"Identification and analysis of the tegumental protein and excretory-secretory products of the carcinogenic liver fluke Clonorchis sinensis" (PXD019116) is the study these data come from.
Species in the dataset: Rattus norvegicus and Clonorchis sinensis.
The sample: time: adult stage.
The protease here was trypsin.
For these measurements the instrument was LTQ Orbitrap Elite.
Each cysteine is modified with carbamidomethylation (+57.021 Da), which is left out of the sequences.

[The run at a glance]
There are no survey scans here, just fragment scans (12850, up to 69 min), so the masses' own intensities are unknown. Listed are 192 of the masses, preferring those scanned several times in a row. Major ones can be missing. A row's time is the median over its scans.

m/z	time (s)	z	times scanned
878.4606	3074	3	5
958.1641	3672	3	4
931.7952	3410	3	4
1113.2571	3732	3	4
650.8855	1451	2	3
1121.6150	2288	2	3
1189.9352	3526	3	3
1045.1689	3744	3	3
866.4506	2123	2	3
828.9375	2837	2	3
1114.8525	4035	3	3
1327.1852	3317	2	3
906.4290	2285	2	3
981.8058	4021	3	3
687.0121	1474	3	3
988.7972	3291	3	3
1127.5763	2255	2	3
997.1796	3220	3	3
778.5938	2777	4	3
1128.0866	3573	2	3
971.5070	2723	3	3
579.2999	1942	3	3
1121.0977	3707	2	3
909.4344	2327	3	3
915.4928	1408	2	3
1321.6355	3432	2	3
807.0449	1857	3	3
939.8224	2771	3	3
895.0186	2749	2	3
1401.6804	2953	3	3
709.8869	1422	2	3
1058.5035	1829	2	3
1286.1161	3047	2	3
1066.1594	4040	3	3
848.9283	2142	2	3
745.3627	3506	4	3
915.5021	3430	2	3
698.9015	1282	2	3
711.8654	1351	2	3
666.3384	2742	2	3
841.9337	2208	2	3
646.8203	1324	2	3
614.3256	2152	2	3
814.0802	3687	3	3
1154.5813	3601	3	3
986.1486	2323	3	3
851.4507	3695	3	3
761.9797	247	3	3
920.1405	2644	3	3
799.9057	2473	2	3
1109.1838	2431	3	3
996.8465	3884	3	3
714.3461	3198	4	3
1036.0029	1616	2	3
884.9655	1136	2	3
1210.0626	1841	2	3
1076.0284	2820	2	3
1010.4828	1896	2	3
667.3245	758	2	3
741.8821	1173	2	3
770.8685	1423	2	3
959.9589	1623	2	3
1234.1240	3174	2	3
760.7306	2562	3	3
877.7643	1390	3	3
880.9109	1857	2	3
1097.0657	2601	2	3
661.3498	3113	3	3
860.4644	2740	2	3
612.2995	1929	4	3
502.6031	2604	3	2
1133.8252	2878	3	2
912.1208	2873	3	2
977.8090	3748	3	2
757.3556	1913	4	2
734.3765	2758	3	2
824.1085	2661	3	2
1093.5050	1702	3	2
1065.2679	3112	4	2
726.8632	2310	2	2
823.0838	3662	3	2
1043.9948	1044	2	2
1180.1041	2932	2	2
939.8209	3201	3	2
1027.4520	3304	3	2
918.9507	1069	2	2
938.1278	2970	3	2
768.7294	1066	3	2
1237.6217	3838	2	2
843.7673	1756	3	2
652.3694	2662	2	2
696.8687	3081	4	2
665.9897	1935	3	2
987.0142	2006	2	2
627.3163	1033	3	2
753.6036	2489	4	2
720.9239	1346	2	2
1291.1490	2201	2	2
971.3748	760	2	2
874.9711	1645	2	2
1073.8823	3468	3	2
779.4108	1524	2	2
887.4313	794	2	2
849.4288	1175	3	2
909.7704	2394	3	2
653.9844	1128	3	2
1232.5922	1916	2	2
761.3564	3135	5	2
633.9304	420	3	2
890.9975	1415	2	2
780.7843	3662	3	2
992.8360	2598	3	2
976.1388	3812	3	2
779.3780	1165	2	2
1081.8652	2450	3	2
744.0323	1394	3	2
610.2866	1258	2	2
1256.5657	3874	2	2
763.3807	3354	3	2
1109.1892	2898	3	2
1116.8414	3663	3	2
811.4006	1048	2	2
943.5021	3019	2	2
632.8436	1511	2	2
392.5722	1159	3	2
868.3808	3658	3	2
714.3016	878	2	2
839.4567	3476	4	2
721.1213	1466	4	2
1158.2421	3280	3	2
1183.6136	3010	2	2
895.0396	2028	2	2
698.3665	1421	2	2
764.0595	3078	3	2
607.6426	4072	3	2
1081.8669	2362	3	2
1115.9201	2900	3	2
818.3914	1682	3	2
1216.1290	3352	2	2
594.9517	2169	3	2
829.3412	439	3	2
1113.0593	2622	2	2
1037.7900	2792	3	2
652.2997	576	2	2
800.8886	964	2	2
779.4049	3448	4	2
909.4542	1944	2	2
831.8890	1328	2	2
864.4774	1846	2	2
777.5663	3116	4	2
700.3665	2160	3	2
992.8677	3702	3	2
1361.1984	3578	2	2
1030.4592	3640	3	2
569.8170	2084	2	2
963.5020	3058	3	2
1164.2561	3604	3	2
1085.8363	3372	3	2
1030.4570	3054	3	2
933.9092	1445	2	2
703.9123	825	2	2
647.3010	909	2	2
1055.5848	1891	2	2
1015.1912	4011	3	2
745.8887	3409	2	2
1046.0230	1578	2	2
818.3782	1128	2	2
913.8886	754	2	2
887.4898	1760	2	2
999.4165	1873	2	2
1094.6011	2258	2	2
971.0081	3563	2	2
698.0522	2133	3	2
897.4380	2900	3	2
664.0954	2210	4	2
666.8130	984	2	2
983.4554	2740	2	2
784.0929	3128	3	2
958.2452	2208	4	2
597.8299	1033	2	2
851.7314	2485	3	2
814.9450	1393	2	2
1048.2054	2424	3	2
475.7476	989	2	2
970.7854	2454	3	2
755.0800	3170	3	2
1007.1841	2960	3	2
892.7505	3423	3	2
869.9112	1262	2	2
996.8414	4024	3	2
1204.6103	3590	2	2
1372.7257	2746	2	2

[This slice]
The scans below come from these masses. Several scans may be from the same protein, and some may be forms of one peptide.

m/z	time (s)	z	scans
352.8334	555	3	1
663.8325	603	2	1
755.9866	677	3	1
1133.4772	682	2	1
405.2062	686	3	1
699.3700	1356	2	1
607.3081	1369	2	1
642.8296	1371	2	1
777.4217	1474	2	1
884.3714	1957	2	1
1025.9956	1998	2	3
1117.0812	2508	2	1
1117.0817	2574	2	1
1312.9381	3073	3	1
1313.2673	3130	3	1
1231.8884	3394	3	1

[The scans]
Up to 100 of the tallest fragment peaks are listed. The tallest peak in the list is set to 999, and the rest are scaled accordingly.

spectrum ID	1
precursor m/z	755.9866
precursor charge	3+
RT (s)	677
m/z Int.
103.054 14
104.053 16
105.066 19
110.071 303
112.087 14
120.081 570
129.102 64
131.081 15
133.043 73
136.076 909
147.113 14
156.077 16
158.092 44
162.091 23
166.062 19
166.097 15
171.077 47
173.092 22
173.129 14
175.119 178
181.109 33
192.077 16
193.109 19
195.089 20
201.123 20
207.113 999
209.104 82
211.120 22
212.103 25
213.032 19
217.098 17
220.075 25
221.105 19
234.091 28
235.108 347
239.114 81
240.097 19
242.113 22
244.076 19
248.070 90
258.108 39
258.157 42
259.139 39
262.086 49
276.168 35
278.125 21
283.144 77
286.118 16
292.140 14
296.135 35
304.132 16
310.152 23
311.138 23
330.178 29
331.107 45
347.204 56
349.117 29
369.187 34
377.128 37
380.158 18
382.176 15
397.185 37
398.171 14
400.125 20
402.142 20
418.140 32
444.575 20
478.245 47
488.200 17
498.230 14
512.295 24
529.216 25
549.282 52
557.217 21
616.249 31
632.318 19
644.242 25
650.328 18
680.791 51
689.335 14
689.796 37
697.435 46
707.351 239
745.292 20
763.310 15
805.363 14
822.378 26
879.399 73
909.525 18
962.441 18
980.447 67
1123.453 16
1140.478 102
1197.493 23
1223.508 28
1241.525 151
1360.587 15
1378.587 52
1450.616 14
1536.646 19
Peptide matches: {"AYFSCTSAHTCTGDGTAMATR": "99%"}
Assigned peaks: 175.119 (y1); 276.168 (y2); 347.204 (y3); 478.245 (y4); 549.282 (y5); 650.328 (y6); 707.351 (y7); 822.378 (y8); 879.399 (y9); 980.447 (y10); 1140.478 (y11); 1241.525 (y12); 1378.587 (y13); 689.796 (y13^2); 1536.646 (y15); 235.108 (b2); 382.176 (b3); 158.092 (y1-NH3); 258.157 (y2-H2O); 259.139 (y2-NH3); 330.178 (y3-NH3); 632.318 (y6-H2O); 689.335 (y7-H2O); 962.441 (y10-H2O); 1123.453 (y11-NH3); 1223.508 (y12-H2O); 680.791 (y13-H2O^2); 217.098 (b2-H2O); 207.113 (a2); 173.092 (int(TA)); 181.109 (int(AH-CO)); 209.104 (int(AH)); 211.120 (int(HT-CO)); 220.075 (int(SC-CO)); 221.105 (int(HT-H2O)); 234.091 (int(CT-CO)); 239.114 (int(HT)); 244.076 (int(CT-H2O)); 248.070 (int(SC)); 262.086 (int(CT)); 278.125 (int(SAH-H2O)); 283.144 (int(YF-CO)); 292.140 (int(AHT-H2O)); 296.135 (int(SAH)); 304.132 (int(TAM)); 310.152 (int(AHT)); 311.138 (int(YF)); 331.107 (int(SCT-H2O)); 349.117 (int(SCT)); 380.158 (int(YFS-H2O)); 397.185 (int(TSAH)); 398.171 (int(YFS)); 104.053 (Imm-M); 110.071 (Imm-H); 112.087 (Imm-R-NH3); 120.081 (Imm-F); 133.043 (Imm-C(cam)); 136.076 (Imm-Y)

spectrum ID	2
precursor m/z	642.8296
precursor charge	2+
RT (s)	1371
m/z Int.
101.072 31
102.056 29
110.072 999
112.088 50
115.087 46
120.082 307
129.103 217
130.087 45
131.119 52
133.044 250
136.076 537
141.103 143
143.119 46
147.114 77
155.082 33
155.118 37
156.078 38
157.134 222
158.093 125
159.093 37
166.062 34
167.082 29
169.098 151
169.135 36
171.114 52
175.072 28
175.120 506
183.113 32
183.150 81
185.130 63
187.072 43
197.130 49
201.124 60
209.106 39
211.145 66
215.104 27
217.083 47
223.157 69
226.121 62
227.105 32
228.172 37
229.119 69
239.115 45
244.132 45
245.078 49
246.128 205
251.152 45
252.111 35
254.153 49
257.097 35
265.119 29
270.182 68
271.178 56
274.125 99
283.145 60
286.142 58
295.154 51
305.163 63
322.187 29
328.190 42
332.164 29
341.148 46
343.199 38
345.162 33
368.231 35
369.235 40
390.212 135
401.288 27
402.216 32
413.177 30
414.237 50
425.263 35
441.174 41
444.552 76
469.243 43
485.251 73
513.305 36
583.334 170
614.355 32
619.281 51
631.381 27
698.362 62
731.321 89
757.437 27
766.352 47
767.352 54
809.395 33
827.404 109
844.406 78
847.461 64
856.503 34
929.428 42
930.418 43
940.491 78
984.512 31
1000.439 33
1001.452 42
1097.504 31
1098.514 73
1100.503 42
Peptide matches: {"AICLEDGTLHR": "99%"}
Assigned peaks: 175.120 (y1); 425.263 (y3); 583.334 (y5); 698.362 (y6); 827.404 (y7); 940.491 (y8); 185.130 (b2); 345.162 (b3); 158.093 (y1-NH3); 295.154 (y2-NH3); 809.395 (y7-H2O); 157.134 (a2); 102.056 (Imm-E); 110.072 (Imm-H); 112.088 (Imm-R-NH3); 133.044 (Imm-C(cam))

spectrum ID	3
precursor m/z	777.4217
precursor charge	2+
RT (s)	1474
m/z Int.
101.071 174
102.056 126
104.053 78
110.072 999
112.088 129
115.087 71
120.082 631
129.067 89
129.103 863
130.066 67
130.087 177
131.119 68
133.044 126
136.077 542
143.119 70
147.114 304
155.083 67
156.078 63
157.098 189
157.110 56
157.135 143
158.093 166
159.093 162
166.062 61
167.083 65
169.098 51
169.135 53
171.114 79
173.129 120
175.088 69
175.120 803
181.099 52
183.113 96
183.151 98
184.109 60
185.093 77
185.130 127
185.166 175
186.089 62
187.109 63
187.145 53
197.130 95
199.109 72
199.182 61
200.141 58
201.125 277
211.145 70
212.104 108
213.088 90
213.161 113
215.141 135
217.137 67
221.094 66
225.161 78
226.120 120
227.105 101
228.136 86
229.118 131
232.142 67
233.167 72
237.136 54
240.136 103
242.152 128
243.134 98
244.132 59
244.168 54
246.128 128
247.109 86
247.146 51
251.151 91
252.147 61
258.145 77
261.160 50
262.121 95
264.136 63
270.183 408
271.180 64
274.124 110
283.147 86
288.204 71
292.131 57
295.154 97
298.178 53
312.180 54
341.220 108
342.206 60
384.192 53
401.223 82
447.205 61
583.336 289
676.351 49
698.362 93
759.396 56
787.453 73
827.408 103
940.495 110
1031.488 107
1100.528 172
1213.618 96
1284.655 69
Relative to scan 2, this peptide measures about 269.18 Da heavier. Shared peaks include that scan's y1, y5, y6, y7 and y8.
Peptide matches: {"GVIAICLEDGTLHR": "99%"}
Assigned peaks: 175.120 (y1); 312.180 (y2); 583.336 (y5); 698.362 (y6); 827.408 (y7); 940.495 (y8); 1100.528 (y9); 1213.618 (y10); 1284.655 (y11); 157.098 (b2); 270.183 (b3); 341.220 (b4); 157.110 (y1-H2O); 158.093 (y1-NH3); 295.154 (y2-NH3); 129.103 (a2); 102.056 (Imm-E); 110.072 (Imm-H); 112.088 (Imm-R-NH3); 133.044 (Imm-C(cam))

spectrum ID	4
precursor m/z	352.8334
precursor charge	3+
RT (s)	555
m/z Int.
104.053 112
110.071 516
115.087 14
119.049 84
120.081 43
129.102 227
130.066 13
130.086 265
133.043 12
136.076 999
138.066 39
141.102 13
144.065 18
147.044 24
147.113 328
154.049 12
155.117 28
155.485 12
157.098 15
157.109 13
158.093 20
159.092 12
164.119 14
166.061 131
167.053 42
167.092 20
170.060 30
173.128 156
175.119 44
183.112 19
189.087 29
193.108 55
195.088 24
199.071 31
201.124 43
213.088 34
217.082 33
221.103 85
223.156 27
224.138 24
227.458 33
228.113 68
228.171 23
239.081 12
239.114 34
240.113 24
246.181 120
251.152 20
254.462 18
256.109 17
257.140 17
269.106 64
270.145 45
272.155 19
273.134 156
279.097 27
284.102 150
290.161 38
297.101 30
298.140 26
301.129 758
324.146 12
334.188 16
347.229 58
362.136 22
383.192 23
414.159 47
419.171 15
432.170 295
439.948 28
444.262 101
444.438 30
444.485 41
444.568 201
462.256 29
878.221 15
Peptide matches: {"YHMYDTVK": "99%"}
Assigned peaks: 147.113 (y1); 246.181 (y2); 347.229 (y3); 462.256 (y4); 301.129 (b2); 432.170 (b3); 129.102 (y1-H2O); 130.086 (y1-NH3); 228.171 (y2-H2O); 414.159 (b3-H2O); 273.134 (a2); 173.128 (int(TV-CO)); 183.112 (int(TV-H2O)); 189.087 (int(DT-CO)); 199.071 (int(DT-H2O)); 201.124 (int(TV)); 217.082 (int(DT)); 269.106 (int(HM)); 279.097 (int(YD)); 104.053 (Imm-M); 110.071 (Imm-H); 136.076 (Imm-Y)

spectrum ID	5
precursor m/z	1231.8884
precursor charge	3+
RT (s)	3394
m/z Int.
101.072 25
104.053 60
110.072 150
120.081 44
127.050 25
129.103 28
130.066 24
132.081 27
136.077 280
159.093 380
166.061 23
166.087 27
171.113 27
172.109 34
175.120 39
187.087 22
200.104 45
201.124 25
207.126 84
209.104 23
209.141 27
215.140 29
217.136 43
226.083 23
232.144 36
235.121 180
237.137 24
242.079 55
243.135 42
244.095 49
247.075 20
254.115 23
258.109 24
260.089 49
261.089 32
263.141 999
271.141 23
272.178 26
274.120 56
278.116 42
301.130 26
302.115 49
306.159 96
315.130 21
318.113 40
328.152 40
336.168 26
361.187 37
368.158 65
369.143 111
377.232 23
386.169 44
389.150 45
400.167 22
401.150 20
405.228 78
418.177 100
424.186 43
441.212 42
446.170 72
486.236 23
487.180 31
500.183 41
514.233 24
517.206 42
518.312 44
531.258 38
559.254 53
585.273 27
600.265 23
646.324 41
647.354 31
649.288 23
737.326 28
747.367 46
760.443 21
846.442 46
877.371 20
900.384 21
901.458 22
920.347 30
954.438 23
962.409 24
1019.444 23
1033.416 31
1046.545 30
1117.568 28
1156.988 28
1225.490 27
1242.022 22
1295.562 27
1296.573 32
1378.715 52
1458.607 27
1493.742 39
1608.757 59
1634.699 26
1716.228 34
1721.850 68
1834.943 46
Peptide matches: {"GSDWLGDQDAIHYMCEQAPHAVIELENYGMPF": "60%"}
Assigned peaks: 166.087 (y1); 263.141 (y2); 260.089 (b3); 446.170 (b4); 559.254 (b5); 1295.562 (b12); 127.050 (b2-H2O); 242.079 (b3-H2O); 418.177 (a4); 531.258 (a5); 171.113 (int(LG)); 172.109 (int(QA-CO)); 200.104 (int(QA)); 207.126 (int(PH-CO)); 209.104 (int(HA)); 215.140 (int(IE-CO)); 235.121 (int(PH)); 243.135 (int(IE)); 244.095 (int(DQ)); 258.109 (int(EQ)); 274.120 (int(DW-CO)); 278.116 (int(NY)); 301.130 (int(HY)); 302.115 (int(DW)); 306.159 (int(APH)); 315.130 (int(QDA)); 389.150 (int(SDW)); 405.228 (int(PHAV)); 518.312 (int(PHAVI)); 647.354 (int(PHAVIE)); 101.072 (Imm-Q); 104.053 (Imm-M); 110.072 (Imm-H); 120.081 (Imm-F); 136.077 (Imm-Y); 159.093 (Imm-W); 1296.573 (b12+i)

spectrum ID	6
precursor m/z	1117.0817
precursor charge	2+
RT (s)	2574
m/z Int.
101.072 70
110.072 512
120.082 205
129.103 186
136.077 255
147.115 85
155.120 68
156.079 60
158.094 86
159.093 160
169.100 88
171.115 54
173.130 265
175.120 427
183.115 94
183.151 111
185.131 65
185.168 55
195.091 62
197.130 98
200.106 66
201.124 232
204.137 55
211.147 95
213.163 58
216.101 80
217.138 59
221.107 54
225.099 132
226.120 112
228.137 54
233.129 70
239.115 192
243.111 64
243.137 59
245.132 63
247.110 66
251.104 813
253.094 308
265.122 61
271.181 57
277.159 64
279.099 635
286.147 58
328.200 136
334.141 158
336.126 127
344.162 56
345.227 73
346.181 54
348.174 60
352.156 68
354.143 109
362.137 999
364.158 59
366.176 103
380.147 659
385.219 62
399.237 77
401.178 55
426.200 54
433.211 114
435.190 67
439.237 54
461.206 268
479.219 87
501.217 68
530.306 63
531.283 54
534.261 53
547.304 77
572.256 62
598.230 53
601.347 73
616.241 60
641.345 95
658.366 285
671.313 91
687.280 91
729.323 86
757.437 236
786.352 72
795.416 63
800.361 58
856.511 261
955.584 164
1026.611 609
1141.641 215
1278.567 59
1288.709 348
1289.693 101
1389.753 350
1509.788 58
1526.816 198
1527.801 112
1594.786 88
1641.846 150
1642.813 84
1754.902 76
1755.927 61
Peptide matches: {"DYTVIDHTFDAVVVGAGGAGLR": "99%"}
Assigned peaks: 175.120 (y1); 345.227 (y3); 530.306 (y6); 601.347 (y7); 658.366 (y8); 757.437 (y9); 856.511 (y10); 1026.611 (y12); 1141.641 (y13); 1288.709 (y14); 1389.753 (y15); 1526.816 (y16); 1641.846 (y17); 279.099 (b2); 380.147 (b3); 479.219 (b4); 1278.567 (b11); 158.094 (y1-NH3); 271.181 (y2-NH3); 328.200 (y3-NH3); 399.237 (y4-NH3); 641.345 (y8-NH3); 1509.788 (y16-NH3); 362.137 (b3-H2O); 461.206 (b4-H2O); 251.104 (a2); 352.156 (a3); 171.115 (int(AV)); 173.130 (int(TV-CO)); 183.115 (int(TV-H2O)); 185.168 (int(VI-CO)); 201.124 (int(TV)); 213.163 (int(VI)); 221.107 (int(HT-H2O)); 225.099 (int(DH-CO)); 228.137 (int(VGA)); 239.115 (int(HT)); 243.111 (int(GAGG)); 247.110 (int(YT-H2O)); 253.094 (int(DH)); 265.122 (int(YT)); 334.141 (int(FDA)); 354.143 (int(DHT)); 366.176 (int(IDH)); 433.211 (int(FDAV)); 435.190 (int(TFDA)); 110.072 (Imm-H); 120.082 (Imm-F); 136.077 (Imm-Y)

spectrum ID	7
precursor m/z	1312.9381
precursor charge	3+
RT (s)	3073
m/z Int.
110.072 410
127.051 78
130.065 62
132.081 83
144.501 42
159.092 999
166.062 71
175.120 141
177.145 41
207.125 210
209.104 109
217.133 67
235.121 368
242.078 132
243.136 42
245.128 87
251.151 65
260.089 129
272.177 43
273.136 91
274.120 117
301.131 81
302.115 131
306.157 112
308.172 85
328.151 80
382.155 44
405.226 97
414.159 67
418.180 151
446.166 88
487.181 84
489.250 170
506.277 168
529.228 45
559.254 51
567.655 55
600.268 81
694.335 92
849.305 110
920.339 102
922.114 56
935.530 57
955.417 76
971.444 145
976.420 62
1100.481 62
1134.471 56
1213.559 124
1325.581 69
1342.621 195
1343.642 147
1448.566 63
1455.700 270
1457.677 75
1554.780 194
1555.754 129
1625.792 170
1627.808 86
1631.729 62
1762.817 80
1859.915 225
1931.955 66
Peptide matches: {"GSDWLGDQDAIHYMCEQAPHAVIELENYGMPFSR": "90%"}
Assigned peaks: 175.120 (y1); 506.277 (y4); 694.335 (y6); 971.444 (y8); 1100.481 (y9); 1213.559 (y10); 1342.621 (y11); 1455.700 (y12); 1554.780 (y13); 1625.792 (y14); 1859.915 (y16); 260.089 (b3); 446.166 (b4); 559.254 (b5); 245.128 (y2-NH3); 489.250 (y4-NH3); 1325.581 (y11-NH3); 127.051 (b2-H2O); 242.078 (b3-H2O); 207.125 (int(PH-CO)); 209.104 (int(HA)); 235.121 (int(PH)); 243.136 (int(IE)); 251.151 (int(IH)); 273.136 (int(HY-CO)); 274.120 (int(DW-CO)); 301.131 (int(HY)); 302.115 (int(DW)); 306.157 (int(APH)); 308.172 (int(HAV)); 405.226 (int(PHAV)); 110.072 (Imm-H); 159.092 (Imm-W)

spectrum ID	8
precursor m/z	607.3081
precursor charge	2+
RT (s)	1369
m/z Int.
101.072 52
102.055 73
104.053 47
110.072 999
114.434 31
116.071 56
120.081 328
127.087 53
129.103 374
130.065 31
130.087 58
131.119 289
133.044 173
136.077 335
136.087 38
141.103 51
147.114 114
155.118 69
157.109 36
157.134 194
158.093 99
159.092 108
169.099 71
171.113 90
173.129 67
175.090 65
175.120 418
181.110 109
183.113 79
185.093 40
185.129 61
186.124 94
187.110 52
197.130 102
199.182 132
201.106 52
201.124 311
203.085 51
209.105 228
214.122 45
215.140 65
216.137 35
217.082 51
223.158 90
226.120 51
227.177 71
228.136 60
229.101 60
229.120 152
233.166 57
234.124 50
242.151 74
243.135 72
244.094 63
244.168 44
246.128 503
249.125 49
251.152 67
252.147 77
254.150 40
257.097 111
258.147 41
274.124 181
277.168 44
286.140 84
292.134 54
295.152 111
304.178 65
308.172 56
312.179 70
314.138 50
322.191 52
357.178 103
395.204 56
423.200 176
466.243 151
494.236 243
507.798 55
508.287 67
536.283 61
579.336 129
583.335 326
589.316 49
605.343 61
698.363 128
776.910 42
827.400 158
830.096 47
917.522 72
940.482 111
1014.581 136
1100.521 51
Relative to scan 2, this peptide measures about 71.04 Da lighter. The peaks in common include that scan's y1, y5, y6, y7 and y8. Moved by the same mass: scan 2's b3 to 274.124 (b2 here).
Peptide matches: {"ICLEDGTLHR": "99%"}
Assigned peaks: 175.120 (y1); 312.179 (y2); 583.335 (y5); 698.363 (y6); 827.400 (y7); 940.482 (y8); 1100.521 (y9); 274.124 (b2); 157.109 (y1-H2O); 158.093 (y1-NH3); 295.152 (y2-NH3); 246.128 (a2); 102.055 (Imm-E); 110.072 (Imm-H); 133.044 (Imm-C(cam))

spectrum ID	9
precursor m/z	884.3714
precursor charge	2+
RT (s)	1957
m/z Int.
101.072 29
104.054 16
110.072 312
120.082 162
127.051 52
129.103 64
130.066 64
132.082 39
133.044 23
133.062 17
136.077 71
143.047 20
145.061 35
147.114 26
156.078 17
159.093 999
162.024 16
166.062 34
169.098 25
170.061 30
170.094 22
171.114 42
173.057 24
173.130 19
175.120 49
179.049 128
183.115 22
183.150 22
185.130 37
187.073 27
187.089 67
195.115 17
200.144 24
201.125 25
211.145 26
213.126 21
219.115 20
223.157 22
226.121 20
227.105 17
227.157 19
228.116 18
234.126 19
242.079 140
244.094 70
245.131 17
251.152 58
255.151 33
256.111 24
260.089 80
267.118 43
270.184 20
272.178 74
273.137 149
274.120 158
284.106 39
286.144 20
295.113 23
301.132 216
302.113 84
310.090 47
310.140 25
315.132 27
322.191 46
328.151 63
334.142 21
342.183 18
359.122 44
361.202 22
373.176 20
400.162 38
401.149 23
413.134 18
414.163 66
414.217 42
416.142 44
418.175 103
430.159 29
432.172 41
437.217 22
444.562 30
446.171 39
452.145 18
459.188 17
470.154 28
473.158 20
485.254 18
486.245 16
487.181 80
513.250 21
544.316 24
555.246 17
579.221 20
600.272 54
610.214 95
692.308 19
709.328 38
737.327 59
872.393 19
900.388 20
Peptide matches: {"GSDWLGDQDAIHYMC": "65%"}
Assigned peaks: 179.049 (y1); 310.090 (y2); 473.158 (y3); 610.214 (y4); 145.061 (b2); 260.089 (b3); 446.171 (b4); 127.051 (b2-H2O); 242.079 (b3-H2O); 418.175 (a4); 286.144 (int(LGD)); 315.132 (int(QDA)); 322.191 (int(AIH)); 359.122 (int(DQD)); 414.217 (int(IHY)); 416.142 (int(GDQD)); 430.159 (int(DQDA)); 432.172 (int(HYM)); 437.217 (int(DAIH)); 485.254 (int(AIHY)); 101.072 (Imm-Q); 104.054 (Imm-M); 110.072 (Imm-H); 133.044 (Imm-C(cam)); 136.077 (Imm-Y); 159.093 (Imm-W)

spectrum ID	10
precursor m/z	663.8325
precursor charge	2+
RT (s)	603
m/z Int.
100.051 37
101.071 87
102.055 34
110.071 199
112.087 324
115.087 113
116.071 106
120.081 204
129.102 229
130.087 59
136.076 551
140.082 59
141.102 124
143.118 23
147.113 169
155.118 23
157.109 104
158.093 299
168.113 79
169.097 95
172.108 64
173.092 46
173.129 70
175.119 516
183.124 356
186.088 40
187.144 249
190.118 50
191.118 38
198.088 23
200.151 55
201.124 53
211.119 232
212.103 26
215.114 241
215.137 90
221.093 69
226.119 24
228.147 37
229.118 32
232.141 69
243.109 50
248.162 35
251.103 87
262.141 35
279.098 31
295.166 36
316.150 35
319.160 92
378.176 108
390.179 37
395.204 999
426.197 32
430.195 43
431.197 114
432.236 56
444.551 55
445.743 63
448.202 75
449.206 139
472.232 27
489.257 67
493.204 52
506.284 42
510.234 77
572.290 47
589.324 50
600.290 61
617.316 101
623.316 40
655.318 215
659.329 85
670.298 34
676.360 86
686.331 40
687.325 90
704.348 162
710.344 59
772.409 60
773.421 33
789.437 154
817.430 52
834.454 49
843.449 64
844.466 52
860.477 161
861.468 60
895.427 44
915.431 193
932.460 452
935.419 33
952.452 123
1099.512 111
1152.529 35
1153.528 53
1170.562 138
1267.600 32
Peptide matches: {"RAFGGQSIDYGR": "99%"}
Assigned peaks: 175.119 (y1); 232.141 (y2); 395.204 (y3); 510.234 (y4); 623.316 (y5); 710.344 (y6); 895.427 (y8); 952.452 (y9); 1099.512 (y10); 1170.562 (y11); 228.147 (b2); 432.236 (b4); 489.257 (b5); 617.316 (b6); 704.348 (b7); 817.430 (b8); 932.460 (b9); 1152.529 (b11); 157.109 (y1-H2O); 158.093 (y1-NH3); 215.114 (y2-NH3); 378.176 (y3-NH3); 493.204 (y4-NH3); 935.419 (y9-NH3); 1153.528 (y11-NH3); 211.119 (b2-NH3); 472.232 (b5-NH3); 600.290 (b6-NH3); 686.331 (b7-H2O); 687.325 (b7-NH3); 915.431 (b9-NH3); 200.151 (a2); 589.324 (a6); 789.437 (a8); 655.318 (precursor-NH3^2); 173.129 (int(SI-CO)); 186.088 (int(GQ)); 201.124 (int(SI)); 221.093 (int(YG)); 229.118 (int(ID)); 243.109 (int(GGQ)); 251.103 (int(DY-CO)); 279.098 (int(DY)); 316.150 (int(SID)); 390.179 (int(FGGQ)); 449.206 (int(IDYG)); 101.071 (Imm-Q); 112.087 (Imm-R-NH3); 120.081 (Imm-F); 136.076 (Imm-Y)

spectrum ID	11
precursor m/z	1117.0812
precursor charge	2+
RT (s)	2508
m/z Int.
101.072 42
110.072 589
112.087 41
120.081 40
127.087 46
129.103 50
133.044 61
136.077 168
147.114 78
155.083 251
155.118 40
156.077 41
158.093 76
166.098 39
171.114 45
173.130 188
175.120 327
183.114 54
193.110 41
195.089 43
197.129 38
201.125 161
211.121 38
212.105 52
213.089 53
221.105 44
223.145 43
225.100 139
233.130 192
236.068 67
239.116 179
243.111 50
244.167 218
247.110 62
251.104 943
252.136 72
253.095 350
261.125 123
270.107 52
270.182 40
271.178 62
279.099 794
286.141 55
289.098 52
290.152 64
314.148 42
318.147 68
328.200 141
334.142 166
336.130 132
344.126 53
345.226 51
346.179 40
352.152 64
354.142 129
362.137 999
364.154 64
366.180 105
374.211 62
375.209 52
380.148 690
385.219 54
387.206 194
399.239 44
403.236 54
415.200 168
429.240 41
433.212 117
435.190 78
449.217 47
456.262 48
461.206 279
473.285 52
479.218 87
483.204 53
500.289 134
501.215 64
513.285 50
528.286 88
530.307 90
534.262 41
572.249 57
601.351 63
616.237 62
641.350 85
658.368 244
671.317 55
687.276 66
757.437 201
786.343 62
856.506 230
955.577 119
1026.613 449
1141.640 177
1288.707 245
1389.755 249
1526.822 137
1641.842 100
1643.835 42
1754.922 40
The same precursor as scan 6. The peaks in common include that scan's y9, y10, y12, y13, y14, y15, y16 and y17.
Peptide matches: {"DYTVIDHTFDAVVVGAGGAGLR": "99%"}
Assigned peaks: 175.120 (y1); 345.226 (y3); 473.285 (y5); 530.307 (y6); 601.351 (y7); 658.368 (y8); 757.437 (y9); 856.506 (y10); 955.577 (y11); 1026.613 (y12); 1141.640 (y13); 1288.707 (y14); 1389.755 (y15); 1526.822 (y16); 1641.842 (y17); 1754.922 (y18); 279.099 (b2); 380.148 (b3); 479.218 (b4); 158.093 (y1-NH3); 271.178 (y2-NH3); 328.200 (y3-NH3); 399.239 (y4-NH3); 456.262 (y5-NH3); 513.285 (y6-NH3); 362.137 (b3-H2O); 461.206 (b4-H2O); 251.104 (a2); 352.152 (a3); 171.114 (int(AV)); 173.130 (int(TV-CO)); 183.114 (int(TV-H2O)); 201.125 (int(TV)); 211.121 (int(HT-CO)); 221.105 (int(HT-H2O)); 225.100 (int(DH-CO)); 239.116 (int(HT)); 243.111 (int(GAGG)); 253.095 (int(DH)); 270.182 (int(AVV)); 286.141 (int(DAV)); 334.142 (int(FDA)); 336.130 (int(DHT-H2O)); 354.142 (int(DHT)); 364.154 (int(TFD)); 366.180 (int(IDH)); 429.240 (int(TVID)); 433.212 (int(FDAV)); 435.190 (int(TFDA)); 501.215 (int(DHTF)); 110.072 (Imm-H); 112.087 (Imm-R-NH3); 120.081 (Imm-F); 136.077 (Imm-Y)

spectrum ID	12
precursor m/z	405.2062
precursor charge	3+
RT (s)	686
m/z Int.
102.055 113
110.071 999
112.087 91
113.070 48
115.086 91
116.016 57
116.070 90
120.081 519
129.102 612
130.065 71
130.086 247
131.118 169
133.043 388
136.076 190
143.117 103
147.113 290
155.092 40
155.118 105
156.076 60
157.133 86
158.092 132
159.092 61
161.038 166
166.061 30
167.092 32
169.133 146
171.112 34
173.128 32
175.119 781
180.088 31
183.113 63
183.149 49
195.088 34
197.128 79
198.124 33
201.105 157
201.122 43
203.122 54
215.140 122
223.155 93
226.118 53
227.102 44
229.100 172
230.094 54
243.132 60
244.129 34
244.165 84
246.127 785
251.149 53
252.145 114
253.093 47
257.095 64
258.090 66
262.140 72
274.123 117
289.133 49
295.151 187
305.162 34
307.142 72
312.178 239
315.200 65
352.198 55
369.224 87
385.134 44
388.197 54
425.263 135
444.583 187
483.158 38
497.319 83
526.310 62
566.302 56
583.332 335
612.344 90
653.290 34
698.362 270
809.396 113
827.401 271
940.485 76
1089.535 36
Same neutral mass as scan 8, at another charge, but 11 min earlier. Shared peaks include scan 8's b2, y1, y2, y5, y6, y7 and y8.
Peptide matches: {"ICLEDGTLHR": "99%"}
Assigned peaks: 175.119 (y1); 312.178 (y2); 425.263 (y3); 526.310 (y4); 583.332 (y5); 698.362 (y6); 827.401 (y7); 940.485 (y8); 274.123 (b2); 158.092 (y1-NH3); 295.151 (y2-NH3); 566.302 (y5-NH3); 809.396 (y7-H2O); 246.127 (a2); 197.128 (int(TL-H2O)); 215.140 (int(TL)); 223.155 (int(LH-CO)); 243.132 (int(LE)); 251.149 (int(LH)); 352.198 (int(TLH)); 102.055 (Imm-E); 110.071 (Imm-H); 112.087 (Imm-R-NH3); 133.043 (Imm-C(cam))

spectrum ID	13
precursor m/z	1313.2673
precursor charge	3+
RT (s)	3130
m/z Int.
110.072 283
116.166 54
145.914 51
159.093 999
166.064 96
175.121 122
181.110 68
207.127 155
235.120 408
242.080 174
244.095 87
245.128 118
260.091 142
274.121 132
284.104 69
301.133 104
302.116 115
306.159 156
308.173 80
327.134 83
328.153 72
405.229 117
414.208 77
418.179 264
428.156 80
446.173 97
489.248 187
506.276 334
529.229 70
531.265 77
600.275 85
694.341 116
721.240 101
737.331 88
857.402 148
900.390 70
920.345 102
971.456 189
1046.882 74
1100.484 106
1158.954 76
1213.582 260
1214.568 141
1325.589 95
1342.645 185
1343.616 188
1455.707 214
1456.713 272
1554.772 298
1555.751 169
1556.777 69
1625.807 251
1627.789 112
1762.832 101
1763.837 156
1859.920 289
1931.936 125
Peptide matches: {"GSDWLGDQDAIHYMCEQAPHAVIELENYGMPFSR as its M+1 isotope": "80%"}
Assigned peaks: 175.121 (y1); 506.276 (y4); 694.341 (y6); 857.402 (y7); 971.456 (y8); 1100.484 (y9); 1213.582 (y10); 1342.645 (y11); 1455.707 (y12); 1554.772 (y13); 1625.807 (y14); 1762.832 (y15); 1859.920 (y16); 260.091 (b3); 446.173 (b4); 245.128 (y2-NH3); 489.248 (y4-NH3); 1325.589 (y11-NH3); 242.080 (b3-H2O); 428.156 (b4-H2O); 207.127 (int(PH-CO)); 235.120 (int(PH)); 244.095 (int(DQ)); 274.121 (int(DW-CO)); 301.133 (int(HY)); 302.116 (int(DW)); 306.159 (int(APH)); 308.173 (int(HAV)); 405.229 (int(PHAV)); 110.072 (Imm-H); 159.093 (Imm-W); 1456.713 (y12+i); 1763.837 (y15+i)

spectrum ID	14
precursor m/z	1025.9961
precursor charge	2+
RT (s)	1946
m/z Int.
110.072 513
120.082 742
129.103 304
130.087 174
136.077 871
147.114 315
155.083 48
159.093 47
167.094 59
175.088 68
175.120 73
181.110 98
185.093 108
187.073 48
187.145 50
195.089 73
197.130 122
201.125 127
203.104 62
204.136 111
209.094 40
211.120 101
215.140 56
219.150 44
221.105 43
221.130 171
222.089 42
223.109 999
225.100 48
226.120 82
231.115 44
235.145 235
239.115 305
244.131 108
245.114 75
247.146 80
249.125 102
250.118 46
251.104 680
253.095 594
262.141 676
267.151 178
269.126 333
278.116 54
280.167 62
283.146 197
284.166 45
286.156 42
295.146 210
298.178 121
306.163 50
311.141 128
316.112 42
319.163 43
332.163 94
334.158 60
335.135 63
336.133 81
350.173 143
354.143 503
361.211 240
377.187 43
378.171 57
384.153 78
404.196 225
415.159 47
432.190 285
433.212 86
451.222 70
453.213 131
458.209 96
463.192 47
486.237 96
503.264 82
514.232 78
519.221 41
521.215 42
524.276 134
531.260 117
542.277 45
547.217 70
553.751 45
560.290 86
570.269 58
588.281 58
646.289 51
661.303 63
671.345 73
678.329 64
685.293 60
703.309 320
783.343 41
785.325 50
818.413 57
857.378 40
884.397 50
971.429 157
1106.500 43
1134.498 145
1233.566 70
Peptide matches: unknown

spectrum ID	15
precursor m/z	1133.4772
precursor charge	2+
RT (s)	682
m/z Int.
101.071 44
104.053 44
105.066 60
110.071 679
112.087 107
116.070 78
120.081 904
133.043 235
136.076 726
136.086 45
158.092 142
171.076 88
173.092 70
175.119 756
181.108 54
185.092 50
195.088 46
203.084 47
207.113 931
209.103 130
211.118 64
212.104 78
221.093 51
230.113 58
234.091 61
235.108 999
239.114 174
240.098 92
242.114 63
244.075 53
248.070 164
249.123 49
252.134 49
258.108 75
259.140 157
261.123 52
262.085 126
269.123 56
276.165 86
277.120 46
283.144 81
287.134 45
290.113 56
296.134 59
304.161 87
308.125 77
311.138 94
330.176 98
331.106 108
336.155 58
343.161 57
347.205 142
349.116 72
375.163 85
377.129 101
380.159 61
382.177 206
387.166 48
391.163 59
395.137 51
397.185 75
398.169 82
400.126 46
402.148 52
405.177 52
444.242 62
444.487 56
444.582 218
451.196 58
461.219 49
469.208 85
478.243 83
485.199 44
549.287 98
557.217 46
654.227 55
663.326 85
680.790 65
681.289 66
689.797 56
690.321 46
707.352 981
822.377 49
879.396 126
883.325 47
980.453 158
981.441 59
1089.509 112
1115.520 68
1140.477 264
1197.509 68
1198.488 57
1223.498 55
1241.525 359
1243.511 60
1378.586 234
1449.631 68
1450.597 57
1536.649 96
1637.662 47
Same neutral mass as scan 1, at another charge and at about the same time. Recurring here: that scan's y8, y9, y10, y11, y12, y13, y13^2 and y15.
Peptide matches: {"AYFSCTSAHTCTGDGTAMATR": "99%"}
Assigned peaks: 175.119 (y1); 276.165 (y2); 347.205 (y3); 478.243 (y4); 549.287 (y5); 707.352 (y7); 822.377 (y8); 879.396 (y9); 980.453 (y10); 1140.477 (y11); 1241.525 (y12); 1378.586 (y13); 689.797 (y13^2); 1449.631 (y14); 1536.649 (y15); 235.108 (b2); 382.177 (b3); 469.208 (b4); 158.092 (y1-NH3); 259.140 (y2-NH3); 330.176 (y3-NH3); 461.219 (y4-NH3); 690.321 (y7-NH3); 680.790 (y13-H2O^2); 681.289 (y13-NH3^2); 451.196 (b4-H2O); 207.113 (a2); 173.092 (int(TA)); 181.108 (int(AH-CO)); 203.084 (int(AM)); 209.103 (int(AH)); 211.118 (int(HT-CO)); 212.104 (int(GTA-H2O)); 230.113 (int(GTA)); 234.091 (int(CT-CO)); 239.114 (int(HT)); 244.075 (int(CT-H2O)); 248.070 (int(SC)); 262.085 (int(CT)); 283.144 (int(YF-CO)); 296.134 (int(SAH)); 311.138 (int(YF)); 331.106 (int(SCT-H2O)); 349.116 (int(SCT)); 377.129 (int(FSC-H2O)); 380.159 (int(YFS-H2O)); 395.137 (int(FSC)); 397.185 (int(TSAH)); 398.169 (int(YFS)); 104.053 (Imm-M); 110.071 (Imm-H); 112.087 (Imm-R-NH3); 120.081 (Imm-F); 133.043 (Imm-C(cam)); 136.076 (Imm-Y)

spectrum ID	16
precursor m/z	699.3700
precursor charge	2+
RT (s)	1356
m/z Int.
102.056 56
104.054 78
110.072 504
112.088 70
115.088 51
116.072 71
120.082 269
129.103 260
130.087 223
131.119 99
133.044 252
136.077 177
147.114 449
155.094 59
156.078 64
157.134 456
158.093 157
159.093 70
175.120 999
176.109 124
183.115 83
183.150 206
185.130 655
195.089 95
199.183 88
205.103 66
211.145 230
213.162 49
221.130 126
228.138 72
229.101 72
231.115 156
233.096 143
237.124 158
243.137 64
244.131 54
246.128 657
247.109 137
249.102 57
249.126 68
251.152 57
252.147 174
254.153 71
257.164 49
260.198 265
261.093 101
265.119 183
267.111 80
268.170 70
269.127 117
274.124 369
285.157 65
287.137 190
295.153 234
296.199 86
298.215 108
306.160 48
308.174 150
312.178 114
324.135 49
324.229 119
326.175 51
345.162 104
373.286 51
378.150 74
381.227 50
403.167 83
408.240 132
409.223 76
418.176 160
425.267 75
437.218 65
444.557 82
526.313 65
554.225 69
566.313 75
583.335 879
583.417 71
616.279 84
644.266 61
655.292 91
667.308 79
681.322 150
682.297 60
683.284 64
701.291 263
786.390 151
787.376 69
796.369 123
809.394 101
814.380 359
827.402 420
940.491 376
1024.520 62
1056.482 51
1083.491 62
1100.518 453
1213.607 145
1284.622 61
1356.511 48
Relative to scan 2, this peptide measures about 113.08 Da heavier. Shared peaks include scan 2's y1, y3, y5, y7 and y8. Shifted by that mass: scan 2's b2 to 298.215 (b3 here).
Peptide matches: {"IAICLEDGTLHR": "99%"}
Assigned peaks: 175.120 (y1); 312.178 (y2); 425.267 (y3); 526.313 (y4); 583.335 (y5); 827.402 (y7); 940.491 (y8); 1100.518 (y9); 1213.607 (y10); 185.130 (b2); 298.215 (b3); 158.093 (y1-NH3); 295.153 (y2-NH3); 408.240 (y3-NH3); 566.313 (y5-NH3); 809.394 (y7-H2O); 1083.491 (y9-NH3); 157.134 (a2); 345.162 (int(AIC)); 403.167 (int(CLE)); 409.223 (int(GTLH)); 102.056 (Imm-E); 110.072 (Imm-H); 112.088 (Imm-R-NH3); 133.044 (Imm-C(cam))

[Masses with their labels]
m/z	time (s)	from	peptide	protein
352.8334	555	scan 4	YHMYDTVK	Succinate dehydrogenase flavoprotein subunit 1 SDH1 (A0A8T1MTS0)
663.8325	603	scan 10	RAFGGQSIDYGR	Succinate dehydrogenase flavoprotein subunit 1 SDH1 (A0A8T1MTS0)
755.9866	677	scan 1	AYFSCTSAHTCTGDGTAMATR	Succinate dehydrogenase flavoprotein subunit 1 SDH1 (A0A8T1MTS0)
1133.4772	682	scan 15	AYFSCTSAHTCTGDGTAMATR	Succinate dehydrogenase flavoprotein subunit 1 SDH1 (A0A8T1MTS0)
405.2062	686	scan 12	ICLEDGTLHR	Succinate dehydrogenase flavoprotein subunit 1 SDH1 (A0A8T1MTS0)
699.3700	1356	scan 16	IAICLEDGTLHR	Succinate dehydrogenase flavoprotein subunit 1 SDH1 (A0A8T1MTS0)
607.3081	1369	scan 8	ICLEDGTLHR	Succinate dehydrogenase flavoprotein subunit 1 SDH1 (A0A8T1MTS0)
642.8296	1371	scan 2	AICLEDGTLHR	Succinate dehydrogenase flavoprotein subunit 1 SDH1 (A0A8T1MTS0)
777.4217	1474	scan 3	GVIAICLEDGTLHR	Succinate dehydrogenase flavoprotein subunit 1 SDH1 (A0A8T1MTS0)
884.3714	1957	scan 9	GSDWLGDQDAIHYMC (uncertain)	Succinate dehydrogenase flavoprotein subunit 1 SDH1 (A0A8T1MTS0), if the peptide is right
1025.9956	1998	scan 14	unlabelled	-
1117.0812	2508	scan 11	DYTVIDHTFDAVVVGAGGAGLR	Succinate dehydrogenase flavoprotein subunit 1 SDH1 (A0A8T1MTS0)
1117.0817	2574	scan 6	DYTVIDHTFDAVVVGAGGAGLR	Succinate dehydrogenase flavoprotein subunit 1 SDH1 (A0A8T1MTS0)
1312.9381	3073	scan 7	GSDWLGDQDAIHYMCEQAPHAVIELENYGMPFSR	Succinate dehydrogenase flavoprotein subunit 1 SDH1 (A0A8T1MTS0)
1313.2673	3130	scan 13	GSDWLGDQDAIHYMCEQAPHAVIELENYGMPFSR as its M+1 isotope (uncertain)	Succinate dehydrogenase flavoprotein subunit 1 SDH1 (A0A8T1MTS0), if the peptide is right
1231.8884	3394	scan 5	GSDWLGDQDAIHYMCEQAPHAVIELENYGMPF (uncertain)	Succinate dehydrogenase flavoprotein subunit 1 SDH1 (A0A8T1MTS0), if the peptide is right

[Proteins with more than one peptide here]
- Scans 1, 2, 3, 4, 6, 7, 8, 10, 11, 12, 15 and 16: 9 peptides of Succinate dehydrogenase flavoprotein subunit 1 SDH1 (CSKR_112810, A0A8T1MTS0). These scans cover residues 38-59, 105-146, 155-166, 217-230 and 246-266 of its 651 residues. Scans 5, 9 and 13 may belong here too.